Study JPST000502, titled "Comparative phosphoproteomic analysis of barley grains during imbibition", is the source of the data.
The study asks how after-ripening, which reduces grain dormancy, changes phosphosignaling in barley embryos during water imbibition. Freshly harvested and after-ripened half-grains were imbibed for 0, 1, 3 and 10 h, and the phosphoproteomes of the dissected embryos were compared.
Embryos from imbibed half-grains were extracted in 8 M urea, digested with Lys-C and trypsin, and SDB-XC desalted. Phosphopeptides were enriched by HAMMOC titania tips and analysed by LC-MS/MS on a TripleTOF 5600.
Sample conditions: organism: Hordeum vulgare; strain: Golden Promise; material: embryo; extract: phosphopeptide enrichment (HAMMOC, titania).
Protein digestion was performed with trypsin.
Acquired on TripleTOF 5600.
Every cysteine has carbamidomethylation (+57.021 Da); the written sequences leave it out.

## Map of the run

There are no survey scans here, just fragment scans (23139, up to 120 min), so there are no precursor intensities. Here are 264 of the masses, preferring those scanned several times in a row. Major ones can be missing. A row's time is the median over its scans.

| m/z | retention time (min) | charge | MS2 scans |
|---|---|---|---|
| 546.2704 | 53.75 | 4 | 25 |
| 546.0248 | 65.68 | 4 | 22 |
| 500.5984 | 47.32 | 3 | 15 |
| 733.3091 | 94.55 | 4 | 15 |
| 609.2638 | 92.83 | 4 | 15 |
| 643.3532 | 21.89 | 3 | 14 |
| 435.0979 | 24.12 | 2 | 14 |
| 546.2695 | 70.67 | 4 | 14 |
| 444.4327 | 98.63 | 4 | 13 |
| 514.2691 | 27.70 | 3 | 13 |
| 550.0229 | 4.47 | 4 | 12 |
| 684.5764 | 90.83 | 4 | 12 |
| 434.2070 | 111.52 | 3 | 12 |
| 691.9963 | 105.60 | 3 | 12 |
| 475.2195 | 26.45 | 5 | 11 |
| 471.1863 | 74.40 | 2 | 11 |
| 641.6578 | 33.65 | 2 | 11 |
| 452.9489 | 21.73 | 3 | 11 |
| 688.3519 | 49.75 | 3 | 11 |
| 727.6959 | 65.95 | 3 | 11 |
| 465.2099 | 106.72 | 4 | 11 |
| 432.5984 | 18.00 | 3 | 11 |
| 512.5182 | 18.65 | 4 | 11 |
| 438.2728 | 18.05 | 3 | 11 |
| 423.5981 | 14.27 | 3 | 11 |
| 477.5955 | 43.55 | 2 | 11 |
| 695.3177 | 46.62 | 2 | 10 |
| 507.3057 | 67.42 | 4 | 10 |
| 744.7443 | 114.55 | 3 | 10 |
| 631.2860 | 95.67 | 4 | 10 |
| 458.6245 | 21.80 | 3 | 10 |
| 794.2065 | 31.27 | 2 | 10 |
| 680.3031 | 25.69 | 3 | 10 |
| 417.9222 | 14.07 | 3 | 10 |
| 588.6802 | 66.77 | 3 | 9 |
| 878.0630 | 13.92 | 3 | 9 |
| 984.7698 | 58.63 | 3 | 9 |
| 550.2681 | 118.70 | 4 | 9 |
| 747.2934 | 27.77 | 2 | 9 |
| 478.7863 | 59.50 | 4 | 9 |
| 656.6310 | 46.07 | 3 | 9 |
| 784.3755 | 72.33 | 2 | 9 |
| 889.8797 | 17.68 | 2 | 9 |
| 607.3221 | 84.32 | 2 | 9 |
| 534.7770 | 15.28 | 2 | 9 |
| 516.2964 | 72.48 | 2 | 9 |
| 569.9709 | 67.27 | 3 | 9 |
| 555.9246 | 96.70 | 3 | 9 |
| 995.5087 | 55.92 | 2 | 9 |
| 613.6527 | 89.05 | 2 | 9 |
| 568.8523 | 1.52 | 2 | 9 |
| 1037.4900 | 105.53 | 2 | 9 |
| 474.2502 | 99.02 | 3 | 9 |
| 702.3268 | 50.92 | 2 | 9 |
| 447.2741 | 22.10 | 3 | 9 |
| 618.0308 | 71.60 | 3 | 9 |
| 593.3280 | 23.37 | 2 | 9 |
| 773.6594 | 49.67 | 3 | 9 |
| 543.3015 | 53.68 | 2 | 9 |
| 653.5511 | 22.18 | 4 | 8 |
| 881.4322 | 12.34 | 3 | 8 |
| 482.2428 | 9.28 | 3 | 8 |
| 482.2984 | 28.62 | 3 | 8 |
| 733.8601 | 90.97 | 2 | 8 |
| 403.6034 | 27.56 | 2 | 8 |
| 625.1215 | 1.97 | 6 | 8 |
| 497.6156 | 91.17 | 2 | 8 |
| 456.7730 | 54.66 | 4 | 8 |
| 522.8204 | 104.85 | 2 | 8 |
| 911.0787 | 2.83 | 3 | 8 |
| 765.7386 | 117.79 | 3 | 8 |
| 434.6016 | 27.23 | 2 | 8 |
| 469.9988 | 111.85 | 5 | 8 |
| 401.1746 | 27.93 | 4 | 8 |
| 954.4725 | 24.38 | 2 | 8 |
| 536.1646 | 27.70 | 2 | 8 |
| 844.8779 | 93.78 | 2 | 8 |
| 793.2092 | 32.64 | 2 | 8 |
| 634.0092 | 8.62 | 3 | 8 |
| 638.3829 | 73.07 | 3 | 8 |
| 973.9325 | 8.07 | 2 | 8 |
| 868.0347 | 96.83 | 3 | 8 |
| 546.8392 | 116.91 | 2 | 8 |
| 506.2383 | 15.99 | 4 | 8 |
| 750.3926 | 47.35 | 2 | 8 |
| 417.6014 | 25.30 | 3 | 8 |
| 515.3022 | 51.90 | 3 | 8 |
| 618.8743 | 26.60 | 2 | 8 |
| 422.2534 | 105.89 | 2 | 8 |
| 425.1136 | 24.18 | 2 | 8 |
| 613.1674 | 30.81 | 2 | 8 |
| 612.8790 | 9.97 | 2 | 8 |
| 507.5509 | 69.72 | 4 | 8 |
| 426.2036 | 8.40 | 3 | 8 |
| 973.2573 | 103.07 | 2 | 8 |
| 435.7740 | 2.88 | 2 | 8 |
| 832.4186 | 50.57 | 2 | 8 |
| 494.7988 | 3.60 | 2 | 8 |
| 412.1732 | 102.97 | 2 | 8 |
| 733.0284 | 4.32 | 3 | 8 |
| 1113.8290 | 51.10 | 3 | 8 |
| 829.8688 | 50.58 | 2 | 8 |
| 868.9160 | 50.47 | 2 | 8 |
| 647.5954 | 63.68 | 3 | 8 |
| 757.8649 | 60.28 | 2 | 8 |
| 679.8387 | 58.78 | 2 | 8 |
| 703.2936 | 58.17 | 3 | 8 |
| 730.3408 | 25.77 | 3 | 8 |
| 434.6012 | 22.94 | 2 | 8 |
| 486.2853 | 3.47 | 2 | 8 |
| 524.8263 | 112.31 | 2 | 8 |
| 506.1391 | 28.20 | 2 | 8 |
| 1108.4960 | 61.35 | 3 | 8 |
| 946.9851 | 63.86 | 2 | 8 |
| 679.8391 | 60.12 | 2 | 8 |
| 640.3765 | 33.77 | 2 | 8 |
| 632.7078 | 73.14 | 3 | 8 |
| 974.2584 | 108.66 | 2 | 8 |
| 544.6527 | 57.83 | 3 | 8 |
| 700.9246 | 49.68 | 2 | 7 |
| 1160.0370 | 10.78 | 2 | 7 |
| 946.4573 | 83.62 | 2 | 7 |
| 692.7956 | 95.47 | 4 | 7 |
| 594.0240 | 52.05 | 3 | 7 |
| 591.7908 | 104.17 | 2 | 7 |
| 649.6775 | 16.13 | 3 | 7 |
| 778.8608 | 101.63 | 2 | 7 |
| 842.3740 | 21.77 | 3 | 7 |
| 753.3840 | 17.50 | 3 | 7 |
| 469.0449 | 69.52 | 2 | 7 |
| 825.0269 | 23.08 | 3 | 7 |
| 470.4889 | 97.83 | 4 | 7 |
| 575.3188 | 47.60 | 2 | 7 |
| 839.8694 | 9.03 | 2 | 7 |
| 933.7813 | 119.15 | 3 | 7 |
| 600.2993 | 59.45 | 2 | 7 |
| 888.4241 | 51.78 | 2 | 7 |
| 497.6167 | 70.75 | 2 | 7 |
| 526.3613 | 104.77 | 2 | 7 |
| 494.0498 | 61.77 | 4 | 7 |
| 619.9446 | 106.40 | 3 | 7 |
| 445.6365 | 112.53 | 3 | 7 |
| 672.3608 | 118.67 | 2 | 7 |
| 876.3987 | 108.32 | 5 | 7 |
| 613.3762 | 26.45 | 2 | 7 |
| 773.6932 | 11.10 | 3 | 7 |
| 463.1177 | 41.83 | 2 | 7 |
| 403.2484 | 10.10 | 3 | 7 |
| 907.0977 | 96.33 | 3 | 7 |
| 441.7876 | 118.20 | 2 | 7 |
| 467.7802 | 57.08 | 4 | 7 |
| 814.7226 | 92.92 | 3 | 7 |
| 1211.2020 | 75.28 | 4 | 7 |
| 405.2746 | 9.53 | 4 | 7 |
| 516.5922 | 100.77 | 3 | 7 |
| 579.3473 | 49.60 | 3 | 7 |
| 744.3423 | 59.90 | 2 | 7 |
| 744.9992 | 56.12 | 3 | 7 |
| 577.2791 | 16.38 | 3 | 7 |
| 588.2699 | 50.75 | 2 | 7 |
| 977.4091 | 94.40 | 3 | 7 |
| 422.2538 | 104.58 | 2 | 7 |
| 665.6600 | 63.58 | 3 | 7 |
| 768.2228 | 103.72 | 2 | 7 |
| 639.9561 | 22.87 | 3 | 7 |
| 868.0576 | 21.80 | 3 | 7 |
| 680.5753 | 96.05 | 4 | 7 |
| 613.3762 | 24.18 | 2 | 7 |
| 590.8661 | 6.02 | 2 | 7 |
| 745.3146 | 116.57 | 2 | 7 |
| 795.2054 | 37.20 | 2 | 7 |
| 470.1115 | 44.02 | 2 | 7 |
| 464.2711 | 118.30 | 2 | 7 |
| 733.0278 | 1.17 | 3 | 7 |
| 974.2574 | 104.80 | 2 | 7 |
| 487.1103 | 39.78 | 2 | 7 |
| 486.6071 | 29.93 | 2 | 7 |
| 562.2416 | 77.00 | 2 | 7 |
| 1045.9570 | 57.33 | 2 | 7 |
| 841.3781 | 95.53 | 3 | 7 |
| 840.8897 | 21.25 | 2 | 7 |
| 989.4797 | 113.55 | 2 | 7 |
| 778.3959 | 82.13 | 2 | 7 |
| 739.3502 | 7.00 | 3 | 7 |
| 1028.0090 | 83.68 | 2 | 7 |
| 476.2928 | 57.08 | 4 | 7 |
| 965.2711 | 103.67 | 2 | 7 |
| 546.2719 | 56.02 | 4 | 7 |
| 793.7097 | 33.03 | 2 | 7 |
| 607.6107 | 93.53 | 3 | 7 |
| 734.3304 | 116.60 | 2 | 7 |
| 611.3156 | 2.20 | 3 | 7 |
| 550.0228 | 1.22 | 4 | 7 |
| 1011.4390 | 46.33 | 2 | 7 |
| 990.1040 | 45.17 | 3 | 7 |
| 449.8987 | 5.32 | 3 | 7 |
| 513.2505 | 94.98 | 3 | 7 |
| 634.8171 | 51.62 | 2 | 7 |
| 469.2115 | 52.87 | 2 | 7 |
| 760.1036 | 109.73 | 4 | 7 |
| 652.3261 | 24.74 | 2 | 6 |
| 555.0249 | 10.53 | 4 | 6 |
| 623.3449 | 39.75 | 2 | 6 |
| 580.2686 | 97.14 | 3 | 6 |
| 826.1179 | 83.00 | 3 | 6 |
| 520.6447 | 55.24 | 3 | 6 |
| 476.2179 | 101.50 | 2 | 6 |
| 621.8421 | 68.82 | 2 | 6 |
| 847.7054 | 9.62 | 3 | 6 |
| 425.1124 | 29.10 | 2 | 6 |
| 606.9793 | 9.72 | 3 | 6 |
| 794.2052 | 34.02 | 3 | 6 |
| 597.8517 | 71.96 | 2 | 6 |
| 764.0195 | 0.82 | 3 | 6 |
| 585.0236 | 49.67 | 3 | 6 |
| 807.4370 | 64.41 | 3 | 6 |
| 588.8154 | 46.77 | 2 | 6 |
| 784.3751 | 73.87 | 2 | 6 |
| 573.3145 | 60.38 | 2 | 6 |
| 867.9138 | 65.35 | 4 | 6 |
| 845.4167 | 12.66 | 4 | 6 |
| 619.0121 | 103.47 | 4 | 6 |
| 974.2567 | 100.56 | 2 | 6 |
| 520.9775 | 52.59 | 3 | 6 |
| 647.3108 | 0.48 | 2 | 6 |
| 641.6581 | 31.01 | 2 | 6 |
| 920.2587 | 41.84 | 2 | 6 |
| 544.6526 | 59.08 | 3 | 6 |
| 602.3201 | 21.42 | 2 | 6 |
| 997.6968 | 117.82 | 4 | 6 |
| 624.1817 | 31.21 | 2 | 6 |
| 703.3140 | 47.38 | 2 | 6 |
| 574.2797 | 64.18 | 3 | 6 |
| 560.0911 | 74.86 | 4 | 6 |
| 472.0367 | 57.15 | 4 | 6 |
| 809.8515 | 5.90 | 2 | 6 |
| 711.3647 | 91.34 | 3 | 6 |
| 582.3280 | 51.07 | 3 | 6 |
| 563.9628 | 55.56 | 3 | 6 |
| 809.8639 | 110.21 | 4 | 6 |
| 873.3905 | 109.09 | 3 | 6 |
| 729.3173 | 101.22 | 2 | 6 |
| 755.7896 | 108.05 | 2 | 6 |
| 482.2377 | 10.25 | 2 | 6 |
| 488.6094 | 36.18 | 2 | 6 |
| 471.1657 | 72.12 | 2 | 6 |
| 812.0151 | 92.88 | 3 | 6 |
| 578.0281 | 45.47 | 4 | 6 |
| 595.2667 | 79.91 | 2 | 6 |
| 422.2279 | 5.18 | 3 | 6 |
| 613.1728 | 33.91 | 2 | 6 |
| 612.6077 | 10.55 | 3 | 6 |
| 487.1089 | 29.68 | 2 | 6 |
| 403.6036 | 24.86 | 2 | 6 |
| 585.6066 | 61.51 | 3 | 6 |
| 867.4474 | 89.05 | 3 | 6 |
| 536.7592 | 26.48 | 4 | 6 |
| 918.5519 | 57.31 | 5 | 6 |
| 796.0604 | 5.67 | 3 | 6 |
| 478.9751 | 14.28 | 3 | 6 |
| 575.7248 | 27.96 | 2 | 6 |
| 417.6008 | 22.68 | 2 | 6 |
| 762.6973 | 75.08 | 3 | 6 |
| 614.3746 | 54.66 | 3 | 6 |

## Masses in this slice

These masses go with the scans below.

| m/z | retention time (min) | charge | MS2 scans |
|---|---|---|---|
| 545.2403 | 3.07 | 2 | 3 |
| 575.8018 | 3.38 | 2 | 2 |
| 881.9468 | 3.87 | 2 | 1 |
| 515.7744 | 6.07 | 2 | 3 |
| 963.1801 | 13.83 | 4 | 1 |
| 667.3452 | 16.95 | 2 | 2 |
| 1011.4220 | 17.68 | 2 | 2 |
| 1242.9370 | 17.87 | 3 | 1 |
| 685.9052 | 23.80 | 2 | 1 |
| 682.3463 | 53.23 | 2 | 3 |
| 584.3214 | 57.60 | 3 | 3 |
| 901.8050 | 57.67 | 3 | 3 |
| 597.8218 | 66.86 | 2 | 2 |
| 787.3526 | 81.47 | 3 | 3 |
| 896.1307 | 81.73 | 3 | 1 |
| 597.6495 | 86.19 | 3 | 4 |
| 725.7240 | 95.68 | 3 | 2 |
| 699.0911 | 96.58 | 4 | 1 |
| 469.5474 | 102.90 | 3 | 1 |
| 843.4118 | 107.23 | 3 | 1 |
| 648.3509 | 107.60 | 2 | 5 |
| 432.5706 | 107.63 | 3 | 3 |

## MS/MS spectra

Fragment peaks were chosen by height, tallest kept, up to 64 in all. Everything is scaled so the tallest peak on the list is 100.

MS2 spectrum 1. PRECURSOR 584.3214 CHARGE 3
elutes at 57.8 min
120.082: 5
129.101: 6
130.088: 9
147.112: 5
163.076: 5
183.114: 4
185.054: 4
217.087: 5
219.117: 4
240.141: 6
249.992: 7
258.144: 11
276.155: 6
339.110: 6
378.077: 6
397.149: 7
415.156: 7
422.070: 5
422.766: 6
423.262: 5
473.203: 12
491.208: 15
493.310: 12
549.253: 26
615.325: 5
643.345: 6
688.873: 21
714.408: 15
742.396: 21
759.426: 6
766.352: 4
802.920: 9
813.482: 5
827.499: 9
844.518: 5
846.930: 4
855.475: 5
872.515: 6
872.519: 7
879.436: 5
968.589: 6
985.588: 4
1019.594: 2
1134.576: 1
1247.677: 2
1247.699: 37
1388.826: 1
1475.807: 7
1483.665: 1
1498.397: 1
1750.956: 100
Assigned peaks:
y1 +K: 147.112
y2 +E: 276.155
y6: 766.352
y7 +L: 879.436
b6: 759.426
b7 +I: 872.515
b8 +L: 985.588
b8++: 493.310
b10 +FD: 1247.699
b11++ +E: 688.873
b12 +V: 1475.807
b13++ +E: 802.920
y1-H2O: 129.101
y1-NH3: 130.088
y2-H2O: 258.144
b6-NH3: 742.396
b7-NH3: 855.475
a7: 844.518
p: 1750.956
imm F: 120.082
Peptide matches: {"RRPYSVILFDEVEK": "high, 99%"}

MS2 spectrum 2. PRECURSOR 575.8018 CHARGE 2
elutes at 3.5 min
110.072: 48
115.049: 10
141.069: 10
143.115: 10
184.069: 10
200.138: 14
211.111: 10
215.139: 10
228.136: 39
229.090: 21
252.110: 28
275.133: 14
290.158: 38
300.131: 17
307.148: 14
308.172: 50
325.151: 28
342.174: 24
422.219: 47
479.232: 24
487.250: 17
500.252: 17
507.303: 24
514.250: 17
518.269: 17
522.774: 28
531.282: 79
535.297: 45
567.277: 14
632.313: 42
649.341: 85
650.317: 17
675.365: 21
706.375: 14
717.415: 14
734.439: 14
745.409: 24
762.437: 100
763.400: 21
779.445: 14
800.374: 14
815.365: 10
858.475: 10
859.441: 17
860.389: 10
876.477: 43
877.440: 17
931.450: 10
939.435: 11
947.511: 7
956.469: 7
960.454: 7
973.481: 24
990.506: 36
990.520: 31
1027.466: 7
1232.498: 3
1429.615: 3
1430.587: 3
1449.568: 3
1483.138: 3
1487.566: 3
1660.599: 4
Assigned peaks:
y3 +NAA: 275.133
b3 +GIH: 308.172
b4 +N: 422.219
b5 +L: 535.297
b6 +N: 649.341
b7 +L: 762.437
b8 +N: 876.477
b9 +N: 990.506
b10++ +A: 531.282
b3-H2O: 290.158
b5-NH3: 518.269
b6-NH3: 632.313
b7-NH3: 745.409
b8-H2O: 858.475
b8-NH3: 859.441
b9-NH3: 973.481
b9-NH3++: 487.250
b10-NH3++: 522.774
a5: 507.303
int. NL-CO: 200.138
int. NL: 228.136
int. HN: 252.110
int. NNA: 300.131
imm H: 110.072
Peptide matches: {"GIHNLNLNNAA": "high, 99%"}

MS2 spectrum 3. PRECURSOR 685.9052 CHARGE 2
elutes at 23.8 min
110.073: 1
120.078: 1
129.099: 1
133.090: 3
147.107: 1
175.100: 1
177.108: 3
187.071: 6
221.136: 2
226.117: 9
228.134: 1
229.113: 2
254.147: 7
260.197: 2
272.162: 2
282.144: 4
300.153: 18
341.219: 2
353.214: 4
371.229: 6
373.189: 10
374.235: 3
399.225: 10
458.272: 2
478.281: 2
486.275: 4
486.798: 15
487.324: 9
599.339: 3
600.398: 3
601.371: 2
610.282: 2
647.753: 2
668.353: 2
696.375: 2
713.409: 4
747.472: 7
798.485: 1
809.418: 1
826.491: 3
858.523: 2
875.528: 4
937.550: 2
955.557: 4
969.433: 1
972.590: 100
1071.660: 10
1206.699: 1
Assigned peaks:
y2 +LK: 260.197
y3 +N: 374.235
y4 +L: 487.324
y5 +I: 600.398
y6 +F: 747.472
y7 +Q: 875.528
y8 +P: 972.590
y8++: 486.798
y9 +V: 1071.660
b2 +EG: 187.071
b3 +I: 300.153
b4 +V: 399.225
y7-NH3: 858.523
y8-NH3: 955.557
y8-NH3++: 478.281
b3-H2O: 282.144
b11-H2O: 1206.699
a3: 272.162
a4: 371.229
int. PQ: 226.117
int. LN: 228.134
int. ILN: 341.219
int. PQF: 373.189
int. PQFI: 486.275
imm F: 120.078
Peptide matches: {"EGIVPQFILNLK": "high, 99%"}

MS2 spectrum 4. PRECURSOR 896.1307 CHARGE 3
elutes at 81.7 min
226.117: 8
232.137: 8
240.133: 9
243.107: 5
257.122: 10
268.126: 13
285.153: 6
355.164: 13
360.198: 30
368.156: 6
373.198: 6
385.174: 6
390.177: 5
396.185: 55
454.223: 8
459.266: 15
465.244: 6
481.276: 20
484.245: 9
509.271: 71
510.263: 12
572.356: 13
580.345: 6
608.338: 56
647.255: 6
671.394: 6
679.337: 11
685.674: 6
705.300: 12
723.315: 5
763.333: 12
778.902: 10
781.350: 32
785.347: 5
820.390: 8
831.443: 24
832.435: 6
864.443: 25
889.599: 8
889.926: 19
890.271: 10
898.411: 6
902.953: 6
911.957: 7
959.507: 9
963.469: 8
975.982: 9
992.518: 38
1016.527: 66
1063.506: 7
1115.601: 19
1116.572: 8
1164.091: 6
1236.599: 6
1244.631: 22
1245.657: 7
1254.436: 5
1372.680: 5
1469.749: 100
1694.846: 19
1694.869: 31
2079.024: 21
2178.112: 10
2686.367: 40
Assigned peaks:
y2 +GR: 232.137
y3 +Q: 360.198
y4 +V: 459.266
y5 +L: 572.356
y7 +CV: 831.443
y8 +Q: 959.507
y9 +G: 1016.527
y10 +V: 1115.601
y11 +E: 1244.631
y12 +Q: 1372.680
y13 +P: 1469.749
y15 +PQ: 1694.869
y16++ +Q: 911.957
y17++ +Q: 975.982
y18 +Q: 2079.024
y19 +V: 2178.112
b3 +[Gln->pyro-Glu]-QGV: 268.126
b4 +Q: 396.185
b5 +I: 509.271
b6 +V: 608.338
b8 +QQ: 864.443
b9 +Q: 992.518
y16-H2O++: 902.953
a3: 240.133
a5: 481.276
a6: 580.345
p: 2686.367
int. QP: 226.117
int. QQ: 257.122
int. GVQ: 285.153
int. PQPQEV: 679.337
Peptide matches: {"[Gln->pyro-Glu]-QGVQIVQQQPQPQEVGQCVLVQGR": "high, 99%"}

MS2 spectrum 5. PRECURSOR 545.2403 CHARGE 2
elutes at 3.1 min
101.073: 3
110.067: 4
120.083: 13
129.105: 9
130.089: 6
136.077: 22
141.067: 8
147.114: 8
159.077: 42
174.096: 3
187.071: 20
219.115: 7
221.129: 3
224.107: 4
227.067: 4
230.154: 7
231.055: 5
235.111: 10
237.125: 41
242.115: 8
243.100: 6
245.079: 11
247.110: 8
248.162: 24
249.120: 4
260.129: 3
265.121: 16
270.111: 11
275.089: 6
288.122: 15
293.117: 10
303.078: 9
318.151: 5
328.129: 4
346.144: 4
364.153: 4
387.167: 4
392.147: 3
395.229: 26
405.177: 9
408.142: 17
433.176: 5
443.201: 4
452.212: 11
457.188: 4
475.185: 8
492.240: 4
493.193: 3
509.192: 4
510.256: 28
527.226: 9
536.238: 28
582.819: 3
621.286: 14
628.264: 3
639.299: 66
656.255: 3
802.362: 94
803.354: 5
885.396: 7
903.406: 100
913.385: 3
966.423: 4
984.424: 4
Assigned peaks:
y1 +K: 147.114
y2 +T: 248.162
y3 +F: 395.229
y4 +D: 510.256
y5 +E: 639.299
y6 +Y: 802.362
y7 +T: 903.406
y7++: 452.212
b2 +DA: 187.071
b3 +T: 288.122
y1-NH3: 130.089
y2-H2O: 230.154
y4-H2O: 492.240
y5-H2O: 621.286
y7-H2O: 885.396
y7-H2O++: 443.201
b3-H2O: 270.111
b4-H2O: 433.176
a2: 159.077
a3: 260.129
p-H2O++: 536.238
int. ED-H2O: 227.067
int. TY-CO: 237.125
int. ED: 245.079
int. TY-H2O: 247.110
int. TY: 265.121
int. DFT: 364.153
int. EDF: 392.147
int. YED: 408.142
int. EDFT: 493.193
int. TYED: 509.192
imm F: 120.083
imm Y: 136.077
Peptide matches: {"DATYEDFTK": "high, 99%"}

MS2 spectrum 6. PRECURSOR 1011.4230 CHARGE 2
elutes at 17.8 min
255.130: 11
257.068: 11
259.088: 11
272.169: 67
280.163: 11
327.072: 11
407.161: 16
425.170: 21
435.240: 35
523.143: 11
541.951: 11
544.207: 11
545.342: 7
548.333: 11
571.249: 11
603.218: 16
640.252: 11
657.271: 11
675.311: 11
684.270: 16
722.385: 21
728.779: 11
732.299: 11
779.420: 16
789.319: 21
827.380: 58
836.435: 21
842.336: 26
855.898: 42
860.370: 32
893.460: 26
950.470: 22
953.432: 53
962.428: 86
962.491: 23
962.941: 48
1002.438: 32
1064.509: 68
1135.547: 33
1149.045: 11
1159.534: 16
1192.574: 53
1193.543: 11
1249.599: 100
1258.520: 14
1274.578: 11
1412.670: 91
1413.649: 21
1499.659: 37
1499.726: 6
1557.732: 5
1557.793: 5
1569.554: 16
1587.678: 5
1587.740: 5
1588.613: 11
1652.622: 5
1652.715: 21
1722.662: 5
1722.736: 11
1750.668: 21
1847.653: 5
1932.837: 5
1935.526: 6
Assigned peaks:
y2 +PR: 272.169
y3 +Y: 435.240
y6 +SSL: 722.385
y8 +GG: 836.435
y9 +G: 893.460
y10 +G: 950.470
y12 +GG: 1064.509
y13 +A: 1135.547
y14 +G: 1192.574
y15 +G: 1249.599
y16 +Y: 1412.670
y17 +S: 1499.659
y19++ +PG: 827.380
y20++ +G: 855.898
b21: 1750.668
b6-H3PO4: 425.170
b9-H3PO4: 732.299
b10-H3PO4: 789.319
b11-H3PO4: 860.370
b21-H3PO4: 1652.715
p-H3PO4++: 962.428
Peptide matches: {"S[Phospho]GSGPGSYGGAGGGGGGSSLYPR": "medium, 65%", "SGS[Phospho]GPGSYGGAGGGGGGSSLYPR": "very low, 35%"}
Same sequence; the site is what is uncertain.

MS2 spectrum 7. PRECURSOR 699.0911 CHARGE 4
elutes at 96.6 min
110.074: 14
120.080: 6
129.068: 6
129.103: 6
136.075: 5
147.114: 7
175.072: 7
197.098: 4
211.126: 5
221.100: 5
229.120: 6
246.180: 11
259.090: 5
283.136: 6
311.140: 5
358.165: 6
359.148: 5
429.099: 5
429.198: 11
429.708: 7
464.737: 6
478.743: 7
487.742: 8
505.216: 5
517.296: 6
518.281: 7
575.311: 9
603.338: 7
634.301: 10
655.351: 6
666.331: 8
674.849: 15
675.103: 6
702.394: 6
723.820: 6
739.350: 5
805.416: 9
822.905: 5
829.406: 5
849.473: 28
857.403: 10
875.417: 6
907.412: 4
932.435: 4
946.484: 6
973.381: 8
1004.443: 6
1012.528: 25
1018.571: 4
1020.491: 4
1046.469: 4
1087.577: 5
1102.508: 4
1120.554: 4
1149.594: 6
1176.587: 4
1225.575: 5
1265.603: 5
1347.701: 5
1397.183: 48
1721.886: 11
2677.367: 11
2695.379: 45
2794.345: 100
Assigned peaks:
y1 +K: 147.114
y2 +V: 246.180
y5 +EEV: 603.338
y6 +V: 702.394
y7 +F: 849.473
y8 +Y: 1012.528
y9 +H: 1149.594
y9++: 575.311
y11 +PT: 1347.701
y14 +IFN: 1721.886
b2 +SS: 175.072
b4 +SS[Phospho]: 429.099
b9: 973.381
b13++: 723.820
b18++: 1046.469
y1-H2O: 129.103
b9-H3PO4: 875.417
b10-H3PO4++: 487.742
b11-H3PO4: 1087.577
b13-H3PO4++: 674.849
b22-H3PO4++: 1225.575
b22-H2O++: 1265.603
imm H: 110.074
imm F: 120.080
imm Y: 136.075
Peptide matches: {"SSSS[Phospho]PRGPHVIFNPTHYFVEEVVK": "medium, 70%", "SSS[Phospho]SPRGPHVIFNPTHYFVEEVVK": "very low, 20%"}
Same sequence; the site is what is uncertain.

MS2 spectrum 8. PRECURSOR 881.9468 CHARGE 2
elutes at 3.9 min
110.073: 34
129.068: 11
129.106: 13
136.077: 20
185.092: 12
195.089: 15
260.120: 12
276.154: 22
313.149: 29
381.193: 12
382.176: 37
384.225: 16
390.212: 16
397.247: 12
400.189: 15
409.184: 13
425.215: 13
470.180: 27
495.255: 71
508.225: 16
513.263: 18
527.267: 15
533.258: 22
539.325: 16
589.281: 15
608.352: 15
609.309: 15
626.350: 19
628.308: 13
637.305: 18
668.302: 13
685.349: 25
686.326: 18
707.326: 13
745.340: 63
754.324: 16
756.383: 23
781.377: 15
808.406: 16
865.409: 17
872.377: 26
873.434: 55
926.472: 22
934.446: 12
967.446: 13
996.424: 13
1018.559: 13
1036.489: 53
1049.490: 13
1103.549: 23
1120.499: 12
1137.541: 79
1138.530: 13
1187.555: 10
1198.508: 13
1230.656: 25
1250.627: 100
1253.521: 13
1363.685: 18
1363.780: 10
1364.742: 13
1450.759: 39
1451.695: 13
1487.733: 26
Assigned peaks:
y2 +KE: 276.154
y4 +QE: 533.258
y6 +PD: 745.340
y7 +K: 873.434
y8 +Y: 1036.489
y9 +T: 1137.541
y10 +I: 1250.627
y11 +I: 1363.685
y12 +S: 1450.759
b2 +SP: 185.092
b3 +Q: 313.149
b4 +S: 400.189
b5 +I: 513.263
b6 +I: 626.350
b9 +TYK: 1018.559
b11 +PD: 1230.656
b13 +QE: 1487.733
b14++ +K: 808.406
y9-NH3: 1120.499
y13-NH3++: 781.377
b4-H2O: 382.176
b5-H2O: 495.255
b6-H2O: 608.352
imm Y: 136.077
Peptide matches: {"SPQSIITYKPDQEKE": "high, 99%"}

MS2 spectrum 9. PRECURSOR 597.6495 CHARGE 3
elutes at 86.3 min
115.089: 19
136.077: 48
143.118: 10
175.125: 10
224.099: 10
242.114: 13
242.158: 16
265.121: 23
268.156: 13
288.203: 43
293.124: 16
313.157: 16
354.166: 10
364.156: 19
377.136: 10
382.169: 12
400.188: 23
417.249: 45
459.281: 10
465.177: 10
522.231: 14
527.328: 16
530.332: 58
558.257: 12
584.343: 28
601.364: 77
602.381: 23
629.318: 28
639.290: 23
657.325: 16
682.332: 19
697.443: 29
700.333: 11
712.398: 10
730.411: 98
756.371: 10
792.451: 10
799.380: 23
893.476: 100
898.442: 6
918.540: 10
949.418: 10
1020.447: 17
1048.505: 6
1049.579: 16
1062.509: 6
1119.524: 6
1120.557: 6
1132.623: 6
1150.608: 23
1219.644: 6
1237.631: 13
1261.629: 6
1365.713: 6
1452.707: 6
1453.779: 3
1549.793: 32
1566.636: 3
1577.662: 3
Assigned peaks:
y2 +LR: 288.203
y3 +E: 417.249
y4 +L: 530.332
y5 +A: 601.364
y6 +E: 730.411
y7 +Y: 893.476
y9 +GV: 1049.579
y10 +T: 1150.608
y11 +S: 1237.631
y13 +GA: 1365.713
y14 +S: 1452.707
y15 +P: 1549.793
b10: 799.380
b14: 1261.629
y5-NH3: 584.343
y6-H2O: 712.398
y11-H2O: 1219.644
int. PSG: 242.114
imm Y: 136.077
Peptide matches: {"AAVPSGASTGVYEALELR": "high, 99%"}

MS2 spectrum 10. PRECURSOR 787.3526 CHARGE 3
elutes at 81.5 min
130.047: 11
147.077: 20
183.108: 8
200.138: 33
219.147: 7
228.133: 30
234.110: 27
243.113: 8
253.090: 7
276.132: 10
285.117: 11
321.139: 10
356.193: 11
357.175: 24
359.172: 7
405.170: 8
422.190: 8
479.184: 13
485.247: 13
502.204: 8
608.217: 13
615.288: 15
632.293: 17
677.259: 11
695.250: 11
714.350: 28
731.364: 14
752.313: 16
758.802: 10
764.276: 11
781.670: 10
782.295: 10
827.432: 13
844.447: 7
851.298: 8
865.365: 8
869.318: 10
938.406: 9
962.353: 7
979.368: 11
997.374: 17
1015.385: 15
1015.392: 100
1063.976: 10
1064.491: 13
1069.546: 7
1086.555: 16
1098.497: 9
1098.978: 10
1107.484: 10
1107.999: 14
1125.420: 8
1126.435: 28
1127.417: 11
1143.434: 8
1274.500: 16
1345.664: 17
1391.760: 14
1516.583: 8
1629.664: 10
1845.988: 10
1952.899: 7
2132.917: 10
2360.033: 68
Assigned peaks:
y1 +Q: 147.077
y2 +S: 234.110
y3 +S: 321.139
y9: 1015.392
y10 +Q: 1143.434
y11 +M: 1274.500
y13 +NQ: 1516.583
y13++: 758.802
y14 +L: 1629.664
y16++ +FV: 938.406
y19 +EGA: 2132.917
b2 +NL: 228.133
b3 +E: 357.175
b6 +GAF: 632.293
b7 +V: 731.364
b8 +L: 844.447
b10 +NQ: 1086.555
b12 +MQ: 1345.664
b17: 1952.899
b19++ +SS: 1063.976
b20++ +S: 1107.484
y9-H2O: 997.374
y10-NH3: 1126.435
b6-NH3: 615.288
b7-NH3: 714.350
b8-NH3: 827.432
b10-NH3: 1069.546
b20-H2O++: 1098.497
b20-NH3++: 1098.978
a2: 200.138
p-NH3+++: 781.670
p: 2360.033
int. HD: 253.090
int. GAF: 276.132
int. LNQ: 356.193
int. PEHD: 479.184
int. NQMQ: 502.204
Peptide matches: {"NLEGAFVLNQMQPEHDESSSQ": "high, 99%"}

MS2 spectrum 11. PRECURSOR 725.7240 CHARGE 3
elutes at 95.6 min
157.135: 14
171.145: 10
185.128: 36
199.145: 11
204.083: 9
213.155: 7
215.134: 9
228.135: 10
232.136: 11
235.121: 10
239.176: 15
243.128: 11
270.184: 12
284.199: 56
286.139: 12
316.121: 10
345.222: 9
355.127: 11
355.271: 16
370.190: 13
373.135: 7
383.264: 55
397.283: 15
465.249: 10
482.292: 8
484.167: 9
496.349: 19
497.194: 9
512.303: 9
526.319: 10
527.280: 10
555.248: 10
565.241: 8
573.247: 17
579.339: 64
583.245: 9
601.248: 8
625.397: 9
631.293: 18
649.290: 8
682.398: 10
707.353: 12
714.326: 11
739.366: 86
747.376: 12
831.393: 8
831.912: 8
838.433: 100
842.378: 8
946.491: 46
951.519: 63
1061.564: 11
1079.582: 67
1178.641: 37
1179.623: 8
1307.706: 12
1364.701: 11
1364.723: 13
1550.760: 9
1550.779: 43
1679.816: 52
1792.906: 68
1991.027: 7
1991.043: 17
Assigned peaks:
y3 +LGR: 345.222
y4 +H: 482.292
y5 +P: 579.339
y6 +C: 739.366
y6++: 370.190
y7 +V: 838.433
y8 +I: 951.519
y9 +Q: 1079.582
y10 +V: 1178.641
y11 +E: 1307.706
y12 +G: 1364.701
y13++ +E: 747.376
y14 +G: 1550.779
y15 +E: 1679.816
y16 +L: 1792.906
y17++ +V: 946.491
y18 +V: 1991.043
b2 +LA: 185.128
b3 +V: 284.199
b4 +V: 383.264
b5 +L: 496.349
b6 +E: 625.397
y4-NH3: 465.249
y15-H2O++: 831.393
y15-NH3++: 831.912
a2: 157.135
a4: 355.271
int. VV: 199.145
int. VQ: 228.135
int. PH: 235.121
int. AVV: 270.184
int. GEV: 286.139
int. EGEG: 373.135
Peptide matches: {"LAVVLEGEGEVQIVCPHLGR": "high, 99%"}

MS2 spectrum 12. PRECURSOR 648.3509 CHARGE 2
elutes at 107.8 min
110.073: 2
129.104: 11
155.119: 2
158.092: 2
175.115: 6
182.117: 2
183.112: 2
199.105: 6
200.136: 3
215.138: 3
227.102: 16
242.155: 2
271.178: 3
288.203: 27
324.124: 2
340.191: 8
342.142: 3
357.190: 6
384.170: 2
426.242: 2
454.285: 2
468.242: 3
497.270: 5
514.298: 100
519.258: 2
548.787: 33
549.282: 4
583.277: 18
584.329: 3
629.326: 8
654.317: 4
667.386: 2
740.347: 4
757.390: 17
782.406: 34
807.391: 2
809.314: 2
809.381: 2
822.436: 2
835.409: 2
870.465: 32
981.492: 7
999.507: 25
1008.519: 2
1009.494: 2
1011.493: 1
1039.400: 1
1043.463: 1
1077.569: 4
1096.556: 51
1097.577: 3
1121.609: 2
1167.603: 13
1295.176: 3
Assigned peaks:
y2 +IR: 288.203
y4 +PE: 514.298
y5 +D: 629.326
y6 +Q: 757.390
y7 +L: 870.465
y8 +E: 999.507
y9 +P: 1096.556
y9++: 548.787
y10 +A: 1167.603
b2 +KA: 200.136
b4 +PE: 426.242
b6 +LQ: 667.386
b7 +D: 782.406
b9 +PE: 1008.519
y1-NH3: 158.092
y2-NH3: 271.178
y4-NH3: 497.270
y6-NH3: 740.347
y8-H2O: 981.492
b2-NH3: 183.112
int. PE: 227.102
int. PELQD: 583.277
Peptide matches: {"KAPELQDPEIR": "high, 99%"}

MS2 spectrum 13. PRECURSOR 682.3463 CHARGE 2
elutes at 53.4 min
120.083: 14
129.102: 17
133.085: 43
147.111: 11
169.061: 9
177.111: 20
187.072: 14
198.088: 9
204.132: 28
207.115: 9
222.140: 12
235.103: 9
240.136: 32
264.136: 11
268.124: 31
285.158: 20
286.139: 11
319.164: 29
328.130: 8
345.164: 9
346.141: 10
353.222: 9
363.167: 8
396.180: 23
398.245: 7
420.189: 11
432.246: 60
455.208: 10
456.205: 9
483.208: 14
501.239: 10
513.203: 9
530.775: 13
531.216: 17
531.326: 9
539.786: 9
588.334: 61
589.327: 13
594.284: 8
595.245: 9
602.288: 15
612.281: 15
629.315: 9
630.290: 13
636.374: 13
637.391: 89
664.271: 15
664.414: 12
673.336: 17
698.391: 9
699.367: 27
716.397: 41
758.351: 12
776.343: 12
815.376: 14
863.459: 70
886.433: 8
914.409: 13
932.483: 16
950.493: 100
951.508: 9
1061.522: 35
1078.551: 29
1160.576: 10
Assigned peaks:
y1 +K: 147.111
y2 +G: 204.132
y3 +D: 319.164
y4 +L: 432.246
y6 +GV: 588.334
y7 +Q: 716.397
y8 +F: 863.459
y9 +S: 950.493
y10 +Q: 1078.551
y10++: 539.786
b2 +EG: 187.072
b3 +V: 286.139
b5 +QS: 501.239
b7 +FQ: 776.343
b11: 1160.576
y1-H2O: 129.102
y7-H2O: 698.391
y7-NH3: 699.367
y9-H2O: 932.483
y10-NH3: 1061.522
y10-H2O++: 530.775
b2-H2O: 169.061
b3-H2O: 268.124
b4-H2O: 396.180
b6-H2O: 630.290
b7-H2O: 758.351
b8-H2O: 815.376
p-H2O++: 673.336
int. QSF: 363.167
int. SFQG: 420.189
imm F: 120.083
Peptide matches: {"EGVQSFQGVLDGK": "high, 99%"}

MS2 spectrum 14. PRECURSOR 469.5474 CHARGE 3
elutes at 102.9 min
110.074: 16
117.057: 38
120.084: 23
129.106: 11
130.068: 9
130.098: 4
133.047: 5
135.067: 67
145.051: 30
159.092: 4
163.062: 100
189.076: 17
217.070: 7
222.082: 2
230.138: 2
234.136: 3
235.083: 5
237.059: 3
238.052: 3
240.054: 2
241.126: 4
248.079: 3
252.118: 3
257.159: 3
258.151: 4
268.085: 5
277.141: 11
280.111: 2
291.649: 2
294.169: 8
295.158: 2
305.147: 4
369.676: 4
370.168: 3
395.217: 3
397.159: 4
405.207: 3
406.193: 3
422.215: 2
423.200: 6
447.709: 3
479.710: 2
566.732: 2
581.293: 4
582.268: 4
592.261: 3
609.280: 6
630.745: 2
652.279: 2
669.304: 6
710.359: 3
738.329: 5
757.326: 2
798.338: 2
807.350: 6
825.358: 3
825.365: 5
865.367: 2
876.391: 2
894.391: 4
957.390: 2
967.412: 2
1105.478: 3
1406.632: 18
Assigned peaks:
y4: 582.268
y5 +S: 669.304
y6 +E: 798.338
b2 +HR: 294.169
b4 +EW: 609.280
b4++: 305.147
b5 +E: 738.329
b5++: 369.676
b6 +S: 825.365
b8++ +CF: 566.732
y2-H2O: 257.159
y5-NH3: 652.279
y7-NH3: 967.412
b2-NH3: 277.141
b3-H2O: 405.207
b4-NH3: 592.261
b6-H2O: 807.350
a3: 395.217
a4: 581.293
imm W: 159.092
Peptide matches: {"HREWESCFQK": "high, 99%"}

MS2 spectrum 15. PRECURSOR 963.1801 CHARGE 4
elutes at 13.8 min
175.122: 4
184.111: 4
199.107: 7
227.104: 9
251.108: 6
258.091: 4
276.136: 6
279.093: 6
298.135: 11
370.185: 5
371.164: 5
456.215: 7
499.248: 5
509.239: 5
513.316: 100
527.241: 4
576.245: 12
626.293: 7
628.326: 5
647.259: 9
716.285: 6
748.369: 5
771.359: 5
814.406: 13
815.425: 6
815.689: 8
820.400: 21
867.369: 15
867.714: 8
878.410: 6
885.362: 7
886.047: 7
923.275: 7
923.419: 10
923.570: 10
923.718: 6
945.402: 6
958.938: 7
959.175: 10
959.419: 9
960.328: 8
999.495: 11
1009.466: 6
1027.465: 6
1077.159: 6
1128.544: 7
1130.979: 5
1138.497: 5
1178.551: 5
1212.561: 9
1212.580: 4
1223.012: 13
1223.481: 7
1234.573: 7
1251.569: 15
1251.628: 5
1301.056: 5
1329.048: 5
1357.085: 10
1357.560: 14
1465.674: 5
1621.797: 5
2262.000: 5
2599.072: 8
Assigned peaks:
y1 +R: 175.122
y11: 1212.580
y15++: 820.400
y20++: 1130.979
y22++ +PS: 1223.012
y22+++: 815.689
y24 +PG: 2599.072
y25+++ +G: 886.047
y26++ +G: 1357.085
b2 +M[Oxidation]K: 276.136
b8: 1009.466
b11 +QGG: 1251.569
b11++: 626.293
y9-NH3: 945.402
y13-H2O: 1465.674
y15-H2O: 1621.797
b11-NH3: 1234.573
b18-H2O++: 959.419
Peptide matches: {"M[Oxidation]KPCLTYVQGGPGPSGECCN[Deamidated]GVRDLHNQAQSSGDR": "fairly high, 85%"}

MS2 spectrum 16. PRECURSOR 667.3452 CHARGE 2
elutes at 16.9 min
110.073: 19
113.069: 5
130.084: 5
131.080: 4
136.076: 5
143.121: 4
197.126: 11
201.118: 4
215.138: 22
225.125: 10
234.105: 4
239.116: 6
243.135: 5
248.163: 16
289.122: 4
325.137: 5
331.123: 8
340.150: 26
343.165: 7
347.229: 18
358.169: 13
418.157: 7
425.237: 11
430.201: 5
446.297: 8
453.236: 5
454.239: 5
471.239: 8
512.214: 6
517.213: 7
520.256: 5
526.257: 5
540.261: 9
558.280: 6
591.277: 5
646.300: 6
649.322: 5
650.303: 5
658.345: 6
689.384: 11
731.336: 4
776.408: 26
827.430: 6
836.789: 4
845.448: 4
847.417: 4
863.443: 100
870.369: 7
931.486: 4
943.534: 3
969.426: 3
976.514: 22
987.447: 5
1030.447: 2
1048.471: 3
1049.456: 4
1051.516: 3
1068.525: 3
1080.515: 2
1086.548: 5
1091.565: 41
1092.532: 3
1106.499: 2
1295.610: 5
Assigned peaks:
y2 +TK: 248.163
y3 +V: 347.229
y4 +V: 446.297
y6 +NE: 689.384
y7 +S: 776.408
y8 +S: 863.443
y9 +L: 976.514
y10 +D: 1091.565
b2 +EL: 243.135
b4 +DL: 471.239
b5 +S: 558.280
b9: 987.447
b10 +V: 1086.548
y1-NH3: 130.084
y8-H2O: 845.448
b2-H2O: 225.125
b3-H2O: 340.150
b4-H2O: 453.236
b5-H2O: 540.261
b8-H2O: 870.369
b10-H2O: 1068.525
a2: 215.138
p-H2O++: 658.345
int. SNE: 331.123
int. SSNE: 418.157
Peptide matches: {"ELDLSSNEVVTK": "high, 99%"}

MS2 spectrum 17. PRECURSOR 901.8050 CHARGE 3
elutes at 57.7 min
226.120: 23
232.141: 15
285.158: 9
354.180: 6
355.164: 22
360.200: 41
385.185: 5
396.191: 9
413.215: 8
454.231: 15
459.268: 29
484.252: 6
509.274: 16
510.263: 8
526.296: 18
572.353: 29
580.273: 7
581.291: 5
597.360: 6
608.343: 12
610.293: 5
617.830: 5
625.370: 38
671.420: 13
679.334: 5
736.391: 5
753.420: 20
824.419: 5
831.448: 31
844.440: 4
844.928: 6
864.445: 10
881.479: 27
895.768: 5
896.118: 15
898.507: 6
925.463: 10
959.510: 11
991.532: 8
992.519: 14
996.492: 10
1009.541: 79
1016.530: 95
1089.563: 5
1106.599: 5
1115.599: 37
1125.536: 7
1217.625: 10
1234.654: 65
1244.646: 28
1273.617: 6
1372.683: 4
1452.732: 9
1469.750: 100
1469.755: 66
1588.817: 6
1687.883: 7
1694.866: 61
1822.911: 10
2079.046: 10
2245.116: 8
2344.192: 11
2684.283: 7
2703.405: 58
Relative to scan 4, the neutral mass is about 17.02 Da heavier. Recurring here: that scan's y8, y9, y10, y11, y12, y13, y15 and y18. Shifted by that mass: scan 4's b4 to 413.215, b5 to 526.296, b6 to 625.370, b8 to 881.479, b9 to 1009.541.
Assigned peaks:
y2 +GR: 232.141
y3 +Q: 360.200
y4 +V: 459.268
y5 +L: 572.353
y6 +V: 671.420
y7 +C: 831.448
y8 +Q: 959.510
y9 +G: 1016.530
y10 +V: 1115.599
y11 +E: 1244.646
y12 +Q: 1372.683
y13 +P: 1469.755
y15 +PQ: 1694.866
y16 +Q: 1822.911
y18 +QQ: 2079.046
y19++ +V: 1089.563
b3 +QGV: 285.158
b4 +Q: 413.215
b5 +I: 526.296
b6 +V: 625.370
b7 +Q: 753.420
b8 +Q: 881.479
b9 +Q: 1009.541
b10 +P: 1106.599
b11 +Q: 1234.654
b14 +PQE: 1588.817
b15 +V: 1687.883
b20: 2245.116
b21 +V: 2344.192
y13-NH3: 1452.732
b4-NH3: 396.191
b5-NH3: 509.274
b6-NH3: 608.343
b7-NH3: 736.391
b8-NH3: 864.445
b9-H2O: 991.532
b9-NH3: 992.519
b11-NH3: 1217.625
p-NH3+++: 896.118
p: 2703.405
int. QP: 226.120
int. QQP: 354.180
int. PQE: 355.164
int. QQQ: 385.185
int. PQEV: 454.231
int. VQQQ: 484.252
int. PQPQE: 580.273
Peptide matches: {"QGVQIVQQQPQPQEVGQCVLVQGR": "high, 99%"}

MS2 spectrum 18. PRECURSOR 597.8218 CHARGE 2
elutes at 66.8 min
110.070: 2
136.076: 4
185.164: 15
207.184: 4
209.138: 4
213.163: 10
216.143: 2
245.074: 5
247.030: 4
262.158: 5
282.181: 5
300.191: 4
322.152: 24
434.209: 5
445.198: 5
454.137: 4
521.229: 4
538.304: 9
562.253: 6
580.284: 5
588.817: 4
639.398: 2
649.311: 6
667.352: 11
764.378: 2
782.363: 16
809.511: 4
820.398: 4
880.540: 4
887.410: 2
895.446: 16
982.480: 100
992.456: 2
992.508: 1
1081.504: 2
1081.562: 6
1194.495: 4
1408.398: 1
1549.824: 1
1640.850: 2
Assigned peaks:
y4: 538.304
y5 +E: 667.352
y6 +D: 782.363
y7 +L: 895.446
y8 +S: 982.480
y9 +V: 1081.562
b2 +LV: 213.163
b3 +S: 300.191
b7: 820.398
b3-H2O: 282.181
a2: 185.164
p-H2O++: 588.817
int. DE: 245.074
imm Y: 136.076
Peptide matches: {"LVSLDEYISR": "high, 99%"}

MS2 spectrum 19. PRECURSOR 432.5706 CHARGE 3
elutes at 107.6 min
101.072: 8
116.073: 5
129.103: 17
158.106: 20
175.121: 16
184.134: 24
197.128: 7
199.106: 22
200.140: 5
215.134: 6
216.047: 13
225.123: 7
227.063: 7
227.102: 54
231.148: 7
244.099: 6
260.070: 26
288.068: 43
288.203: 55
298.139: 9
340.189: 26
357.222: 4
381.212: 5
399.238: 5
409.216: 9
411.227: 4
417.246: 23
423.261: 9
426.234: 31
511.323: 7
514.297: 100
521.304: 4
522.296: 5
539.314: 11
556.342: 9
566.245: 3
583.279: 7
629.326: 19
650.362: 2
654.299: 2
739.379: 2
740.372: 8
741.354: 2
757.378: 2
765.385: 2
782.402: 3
Same neutral mass as scan 12, at another charge and at about the same time. The peaks in common include that scan's b2, b4, b7, y2, y4, y5 and y6.
Assigned peaks:
y1 +R: 175.121
y2 +I: 288.203
y3 +E: 417.246
y4 +P: 514.297
y5 +D: 629.326
y6 +Q: 757.378
b2 +KA: 200.140
b4 +PE: 426.234
b5 +L: 539.314
b7 +QD: 782.402
y3-H2O: 399.238
y6-H2O: 739.379
b5-H2O: 521.304
b5-NH3: 522.296
b7-NH3: 765.385
a5: 511.323
int. PE-CO: 199.106
int. PE: 227.102
int. APE: 298.139
int. PEL: 340.189
imm Q: 101.072
Peptide matches: {"KAPELQDPEIR": "high, 99%"}

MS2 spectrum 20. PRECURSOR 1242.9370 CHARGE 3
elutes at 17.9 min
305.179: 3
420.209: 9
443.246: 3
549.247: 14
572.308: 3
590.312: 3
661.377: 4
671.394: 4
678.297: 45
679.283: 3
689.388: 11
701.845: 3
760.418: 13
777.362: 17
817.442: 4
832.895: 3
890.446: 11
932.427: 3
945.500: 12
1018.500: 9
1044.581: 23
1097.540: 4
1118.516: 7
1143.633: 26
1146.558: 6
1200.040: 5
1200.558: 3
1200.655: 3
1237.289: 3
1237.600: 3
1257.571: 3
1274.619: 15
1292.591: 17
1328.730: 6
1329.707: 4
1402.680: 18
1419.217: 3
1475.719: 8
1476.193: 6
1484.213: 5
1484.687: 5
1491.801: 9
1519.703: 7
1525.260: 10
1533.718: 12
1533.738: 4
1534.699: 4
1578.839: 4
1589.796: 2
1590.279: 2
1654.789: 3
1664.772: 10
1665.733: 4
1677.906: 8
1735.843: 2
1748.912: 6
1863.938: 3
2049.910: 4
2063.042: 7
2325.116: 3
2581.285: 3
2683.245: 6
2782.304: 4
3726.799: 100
Assigned peaks:
y3 +ASK: 305.179
y4 +D: 420.209
y5 +E: 549.247
y6 +E: 678.297
y7 +V: 777.362
y8 +L: 890.446
y9 +Q: 1018.500
y10 +Q: 1146.558
y11 +Q: 1274.619
y12 +Q: 1402.680
y12++: 701.845
y13 +M: 1533.718
y14 +M: 1664.772
y14++: 832.895
y16++ +QA: 932.427
y18 +AD: 2049.910
y20++ +SV: 1118.516
y21++ +Y: 1200.040
y23++ +GQ: 1292.591
y24 +V: 2683.245
y25 +V: 2782.304
y27++ +GQ: 1484.213
y28++ +A: 1519.703
b4: 443.246
b5 +F: 590.312
b6 +V: 689.388
b7 +A: 760.418
b8 +G: 817.442
b9 +Q: 945.500
b10 +V: 1044.581
b11 +V: 1143.633
b12 +G: 1200.655
b13 +Q: 1328.730
b14 +Y: 1491.801
b15 +S: 1578.839
b16 +V: 1677.906
b17 +A: 1748.912
b18 +D: 1863.938
b20 +QA: 2063.042
b22 +MM: 2325.116
b24 +QQ: 2581.285
y11-NH3: 1257.571
b5-H2O: 572.308
p: 3726.799
Peptide matches: {"IVTEFVAGQVVGQYSVADQAMMQQQQLVEEDASK": "high, 99%"}

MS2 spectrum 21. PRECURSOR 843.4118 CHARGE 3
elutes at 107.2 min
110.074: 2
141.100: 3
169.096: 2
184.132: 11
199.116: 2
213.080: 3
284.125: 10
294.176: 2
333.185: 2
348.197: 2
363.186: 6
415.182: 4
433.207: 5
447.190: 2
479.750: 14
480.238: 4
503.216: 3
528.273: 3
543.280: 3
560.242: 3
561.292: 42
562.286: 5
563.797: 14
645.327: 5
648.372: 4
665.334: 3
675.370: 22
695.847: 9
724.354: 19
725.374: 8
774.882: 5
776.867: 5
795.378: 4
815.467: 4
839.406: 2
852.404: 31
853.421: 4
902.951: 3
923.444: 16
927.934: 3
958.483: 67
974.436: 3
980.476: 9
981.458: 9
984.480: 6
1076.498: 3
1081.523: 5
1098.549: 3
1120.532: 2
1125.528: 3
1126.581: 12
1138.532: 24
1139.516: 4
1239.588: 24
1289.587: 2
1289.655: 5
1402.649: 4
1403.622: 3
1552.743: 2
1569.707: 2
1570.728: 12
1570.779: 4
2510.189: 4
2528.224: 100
Assigned peaks:
y3 +TDK: 363.186
y5 +PT: 561.292
y6 +Y: 724.354
y7 +A: 795.378
y8 +G: 852.404
y9 +A: 923.444
y10 +G: 980.476
y11 +T: 1081.523
y12 +G: 1138.532
y13 +T: 1239.588
y14 +Y: 1402.649
y16 +PA: 1570.728
b7: 675.370
b10 +PAD: 958.483
b10++: 479.750
b11++ +P: 528.273
b12 +A: 1126.581
b12++: 563.797
b13 +Y: 1289.655
b13++: 645.327
b14++ +T: 695.847
b16++ +GT: 774.882
b20++: 902.951
b21++ +Y: 984.480
y5-H2O: 543.280
y12-H2O: 1120.532
y16-H2O: 1552.743
y16-H2O++: 776.867
b24-NH3++: 1125.528
p: 2528.224
int. PA: 169.096
int. PAD: 284.125
int. PTTD: 415.182
int. PAYT: 433.207
int. DPAY: 447.190
imm H: 110.074
Peptide matches: {"HRPAAAAPADPAYTGTGAGAYPTTDK": "high, 99%"}

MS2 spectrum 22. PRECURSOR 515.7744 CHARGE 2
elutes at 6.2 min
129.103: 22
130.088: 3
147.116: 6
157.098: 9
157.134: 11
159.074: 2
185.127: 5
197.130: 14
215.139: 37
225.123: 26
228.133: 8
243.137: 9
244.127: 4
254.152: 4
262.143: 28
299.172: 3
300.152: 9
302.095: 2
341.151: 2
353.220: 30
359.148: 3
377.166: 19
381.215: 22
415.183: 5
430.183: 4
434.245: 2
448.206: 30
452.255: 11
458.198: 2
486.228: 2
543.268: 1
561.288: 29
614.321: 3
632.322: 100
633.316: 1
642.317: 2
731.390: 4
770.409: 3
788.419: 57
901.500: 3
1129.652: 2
Assigned peaks:
y2 +DK: 262.143
y3 +D: 377.166
y4 +A: 448.206
y5 +L: 561.288
y6 +A: 632.322
y7 +V: 731.390
y8 +G: 788.419
y9 +L: 901.500
b2 +EL: 243.137
b3 +G: 300.152
y1-H2O: 129.103
y1-NH3: 130.088
y2-H2O: 244.127
y5-H2O: 543.268
y6-H2O: 614.321
y8-H2O: 770.409
b2-H2O: 225.123
b4-H2O: 381.215
b5-H2O: 452.255
a2: 215.139
int. GV: 157.098
int. AL-CO: 157.134
int. AL: 185.127
int. GVA: 228.133
int. LADD: 415.183
Peptide matches: {"ELGVALADDK": "high, 99%"}

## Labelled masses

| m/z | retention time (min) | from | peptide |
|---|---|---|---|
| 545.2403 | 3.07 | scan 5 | DATYEDFTK |
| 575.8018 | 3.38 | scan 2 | GIHNLNLNNAA |
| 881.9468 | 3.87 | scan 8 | SPQSIITYKPDQEKE |
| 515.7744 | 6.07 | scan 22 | ELGVALADDK |
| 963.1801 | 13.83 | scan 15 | M[Oxidation]KPCLTYVQGGPGPSGECCN[Deamidated]GVRDLHNQAQSSGDR |
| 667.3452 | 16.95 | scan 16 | ELDLSSNEVVTK |
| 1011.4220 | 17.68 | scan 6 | S[Phospho]GSGPGSYGGAGGGGGGSSLYPR (site uncertain) |
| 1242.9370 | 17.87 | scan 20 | IVTEFVAGQVVGQYSVADQAMMQQQQLVEEDASK |
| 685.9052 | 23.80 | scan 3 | EGIVPQFILNLK |
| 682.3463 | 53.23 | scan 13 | EGVQSFQGVLDGK |
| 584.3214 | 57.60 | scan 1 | RRPYSVILFDEVEK |
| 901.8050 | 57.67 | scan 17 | QGVQIVQQQPQPQEVGQCVLVQGR |
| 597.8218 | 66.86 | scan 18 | LVSLDEYISR |
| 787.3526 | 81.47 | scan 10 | NLEGAFVLNQMQPEHDESSSQ |
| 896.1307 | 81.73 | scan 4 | [Gln->pyro-Glu]-QGVQIVQQQPQPQEVGQCVLVQGR |
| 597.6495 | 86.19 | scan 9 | AAVPSGASTGVYEALELR |
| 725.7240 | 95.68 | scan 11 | LAVVLEGEGEVQIVCPHLGR |
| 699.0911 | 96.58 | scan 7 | SSSS[Phospho]PRGPHVIFNPTHYFVEEVVK (site uncertain) |
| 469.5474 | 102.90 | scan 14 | HREWESCFQK |
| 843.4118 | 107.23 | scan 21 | HRPAAAAPADPAYTGTGAGAYPTTDK |
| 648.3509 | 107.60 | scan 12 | KAPELQDPEIR |
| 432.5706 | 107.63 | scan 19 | KAPELQDPEIR |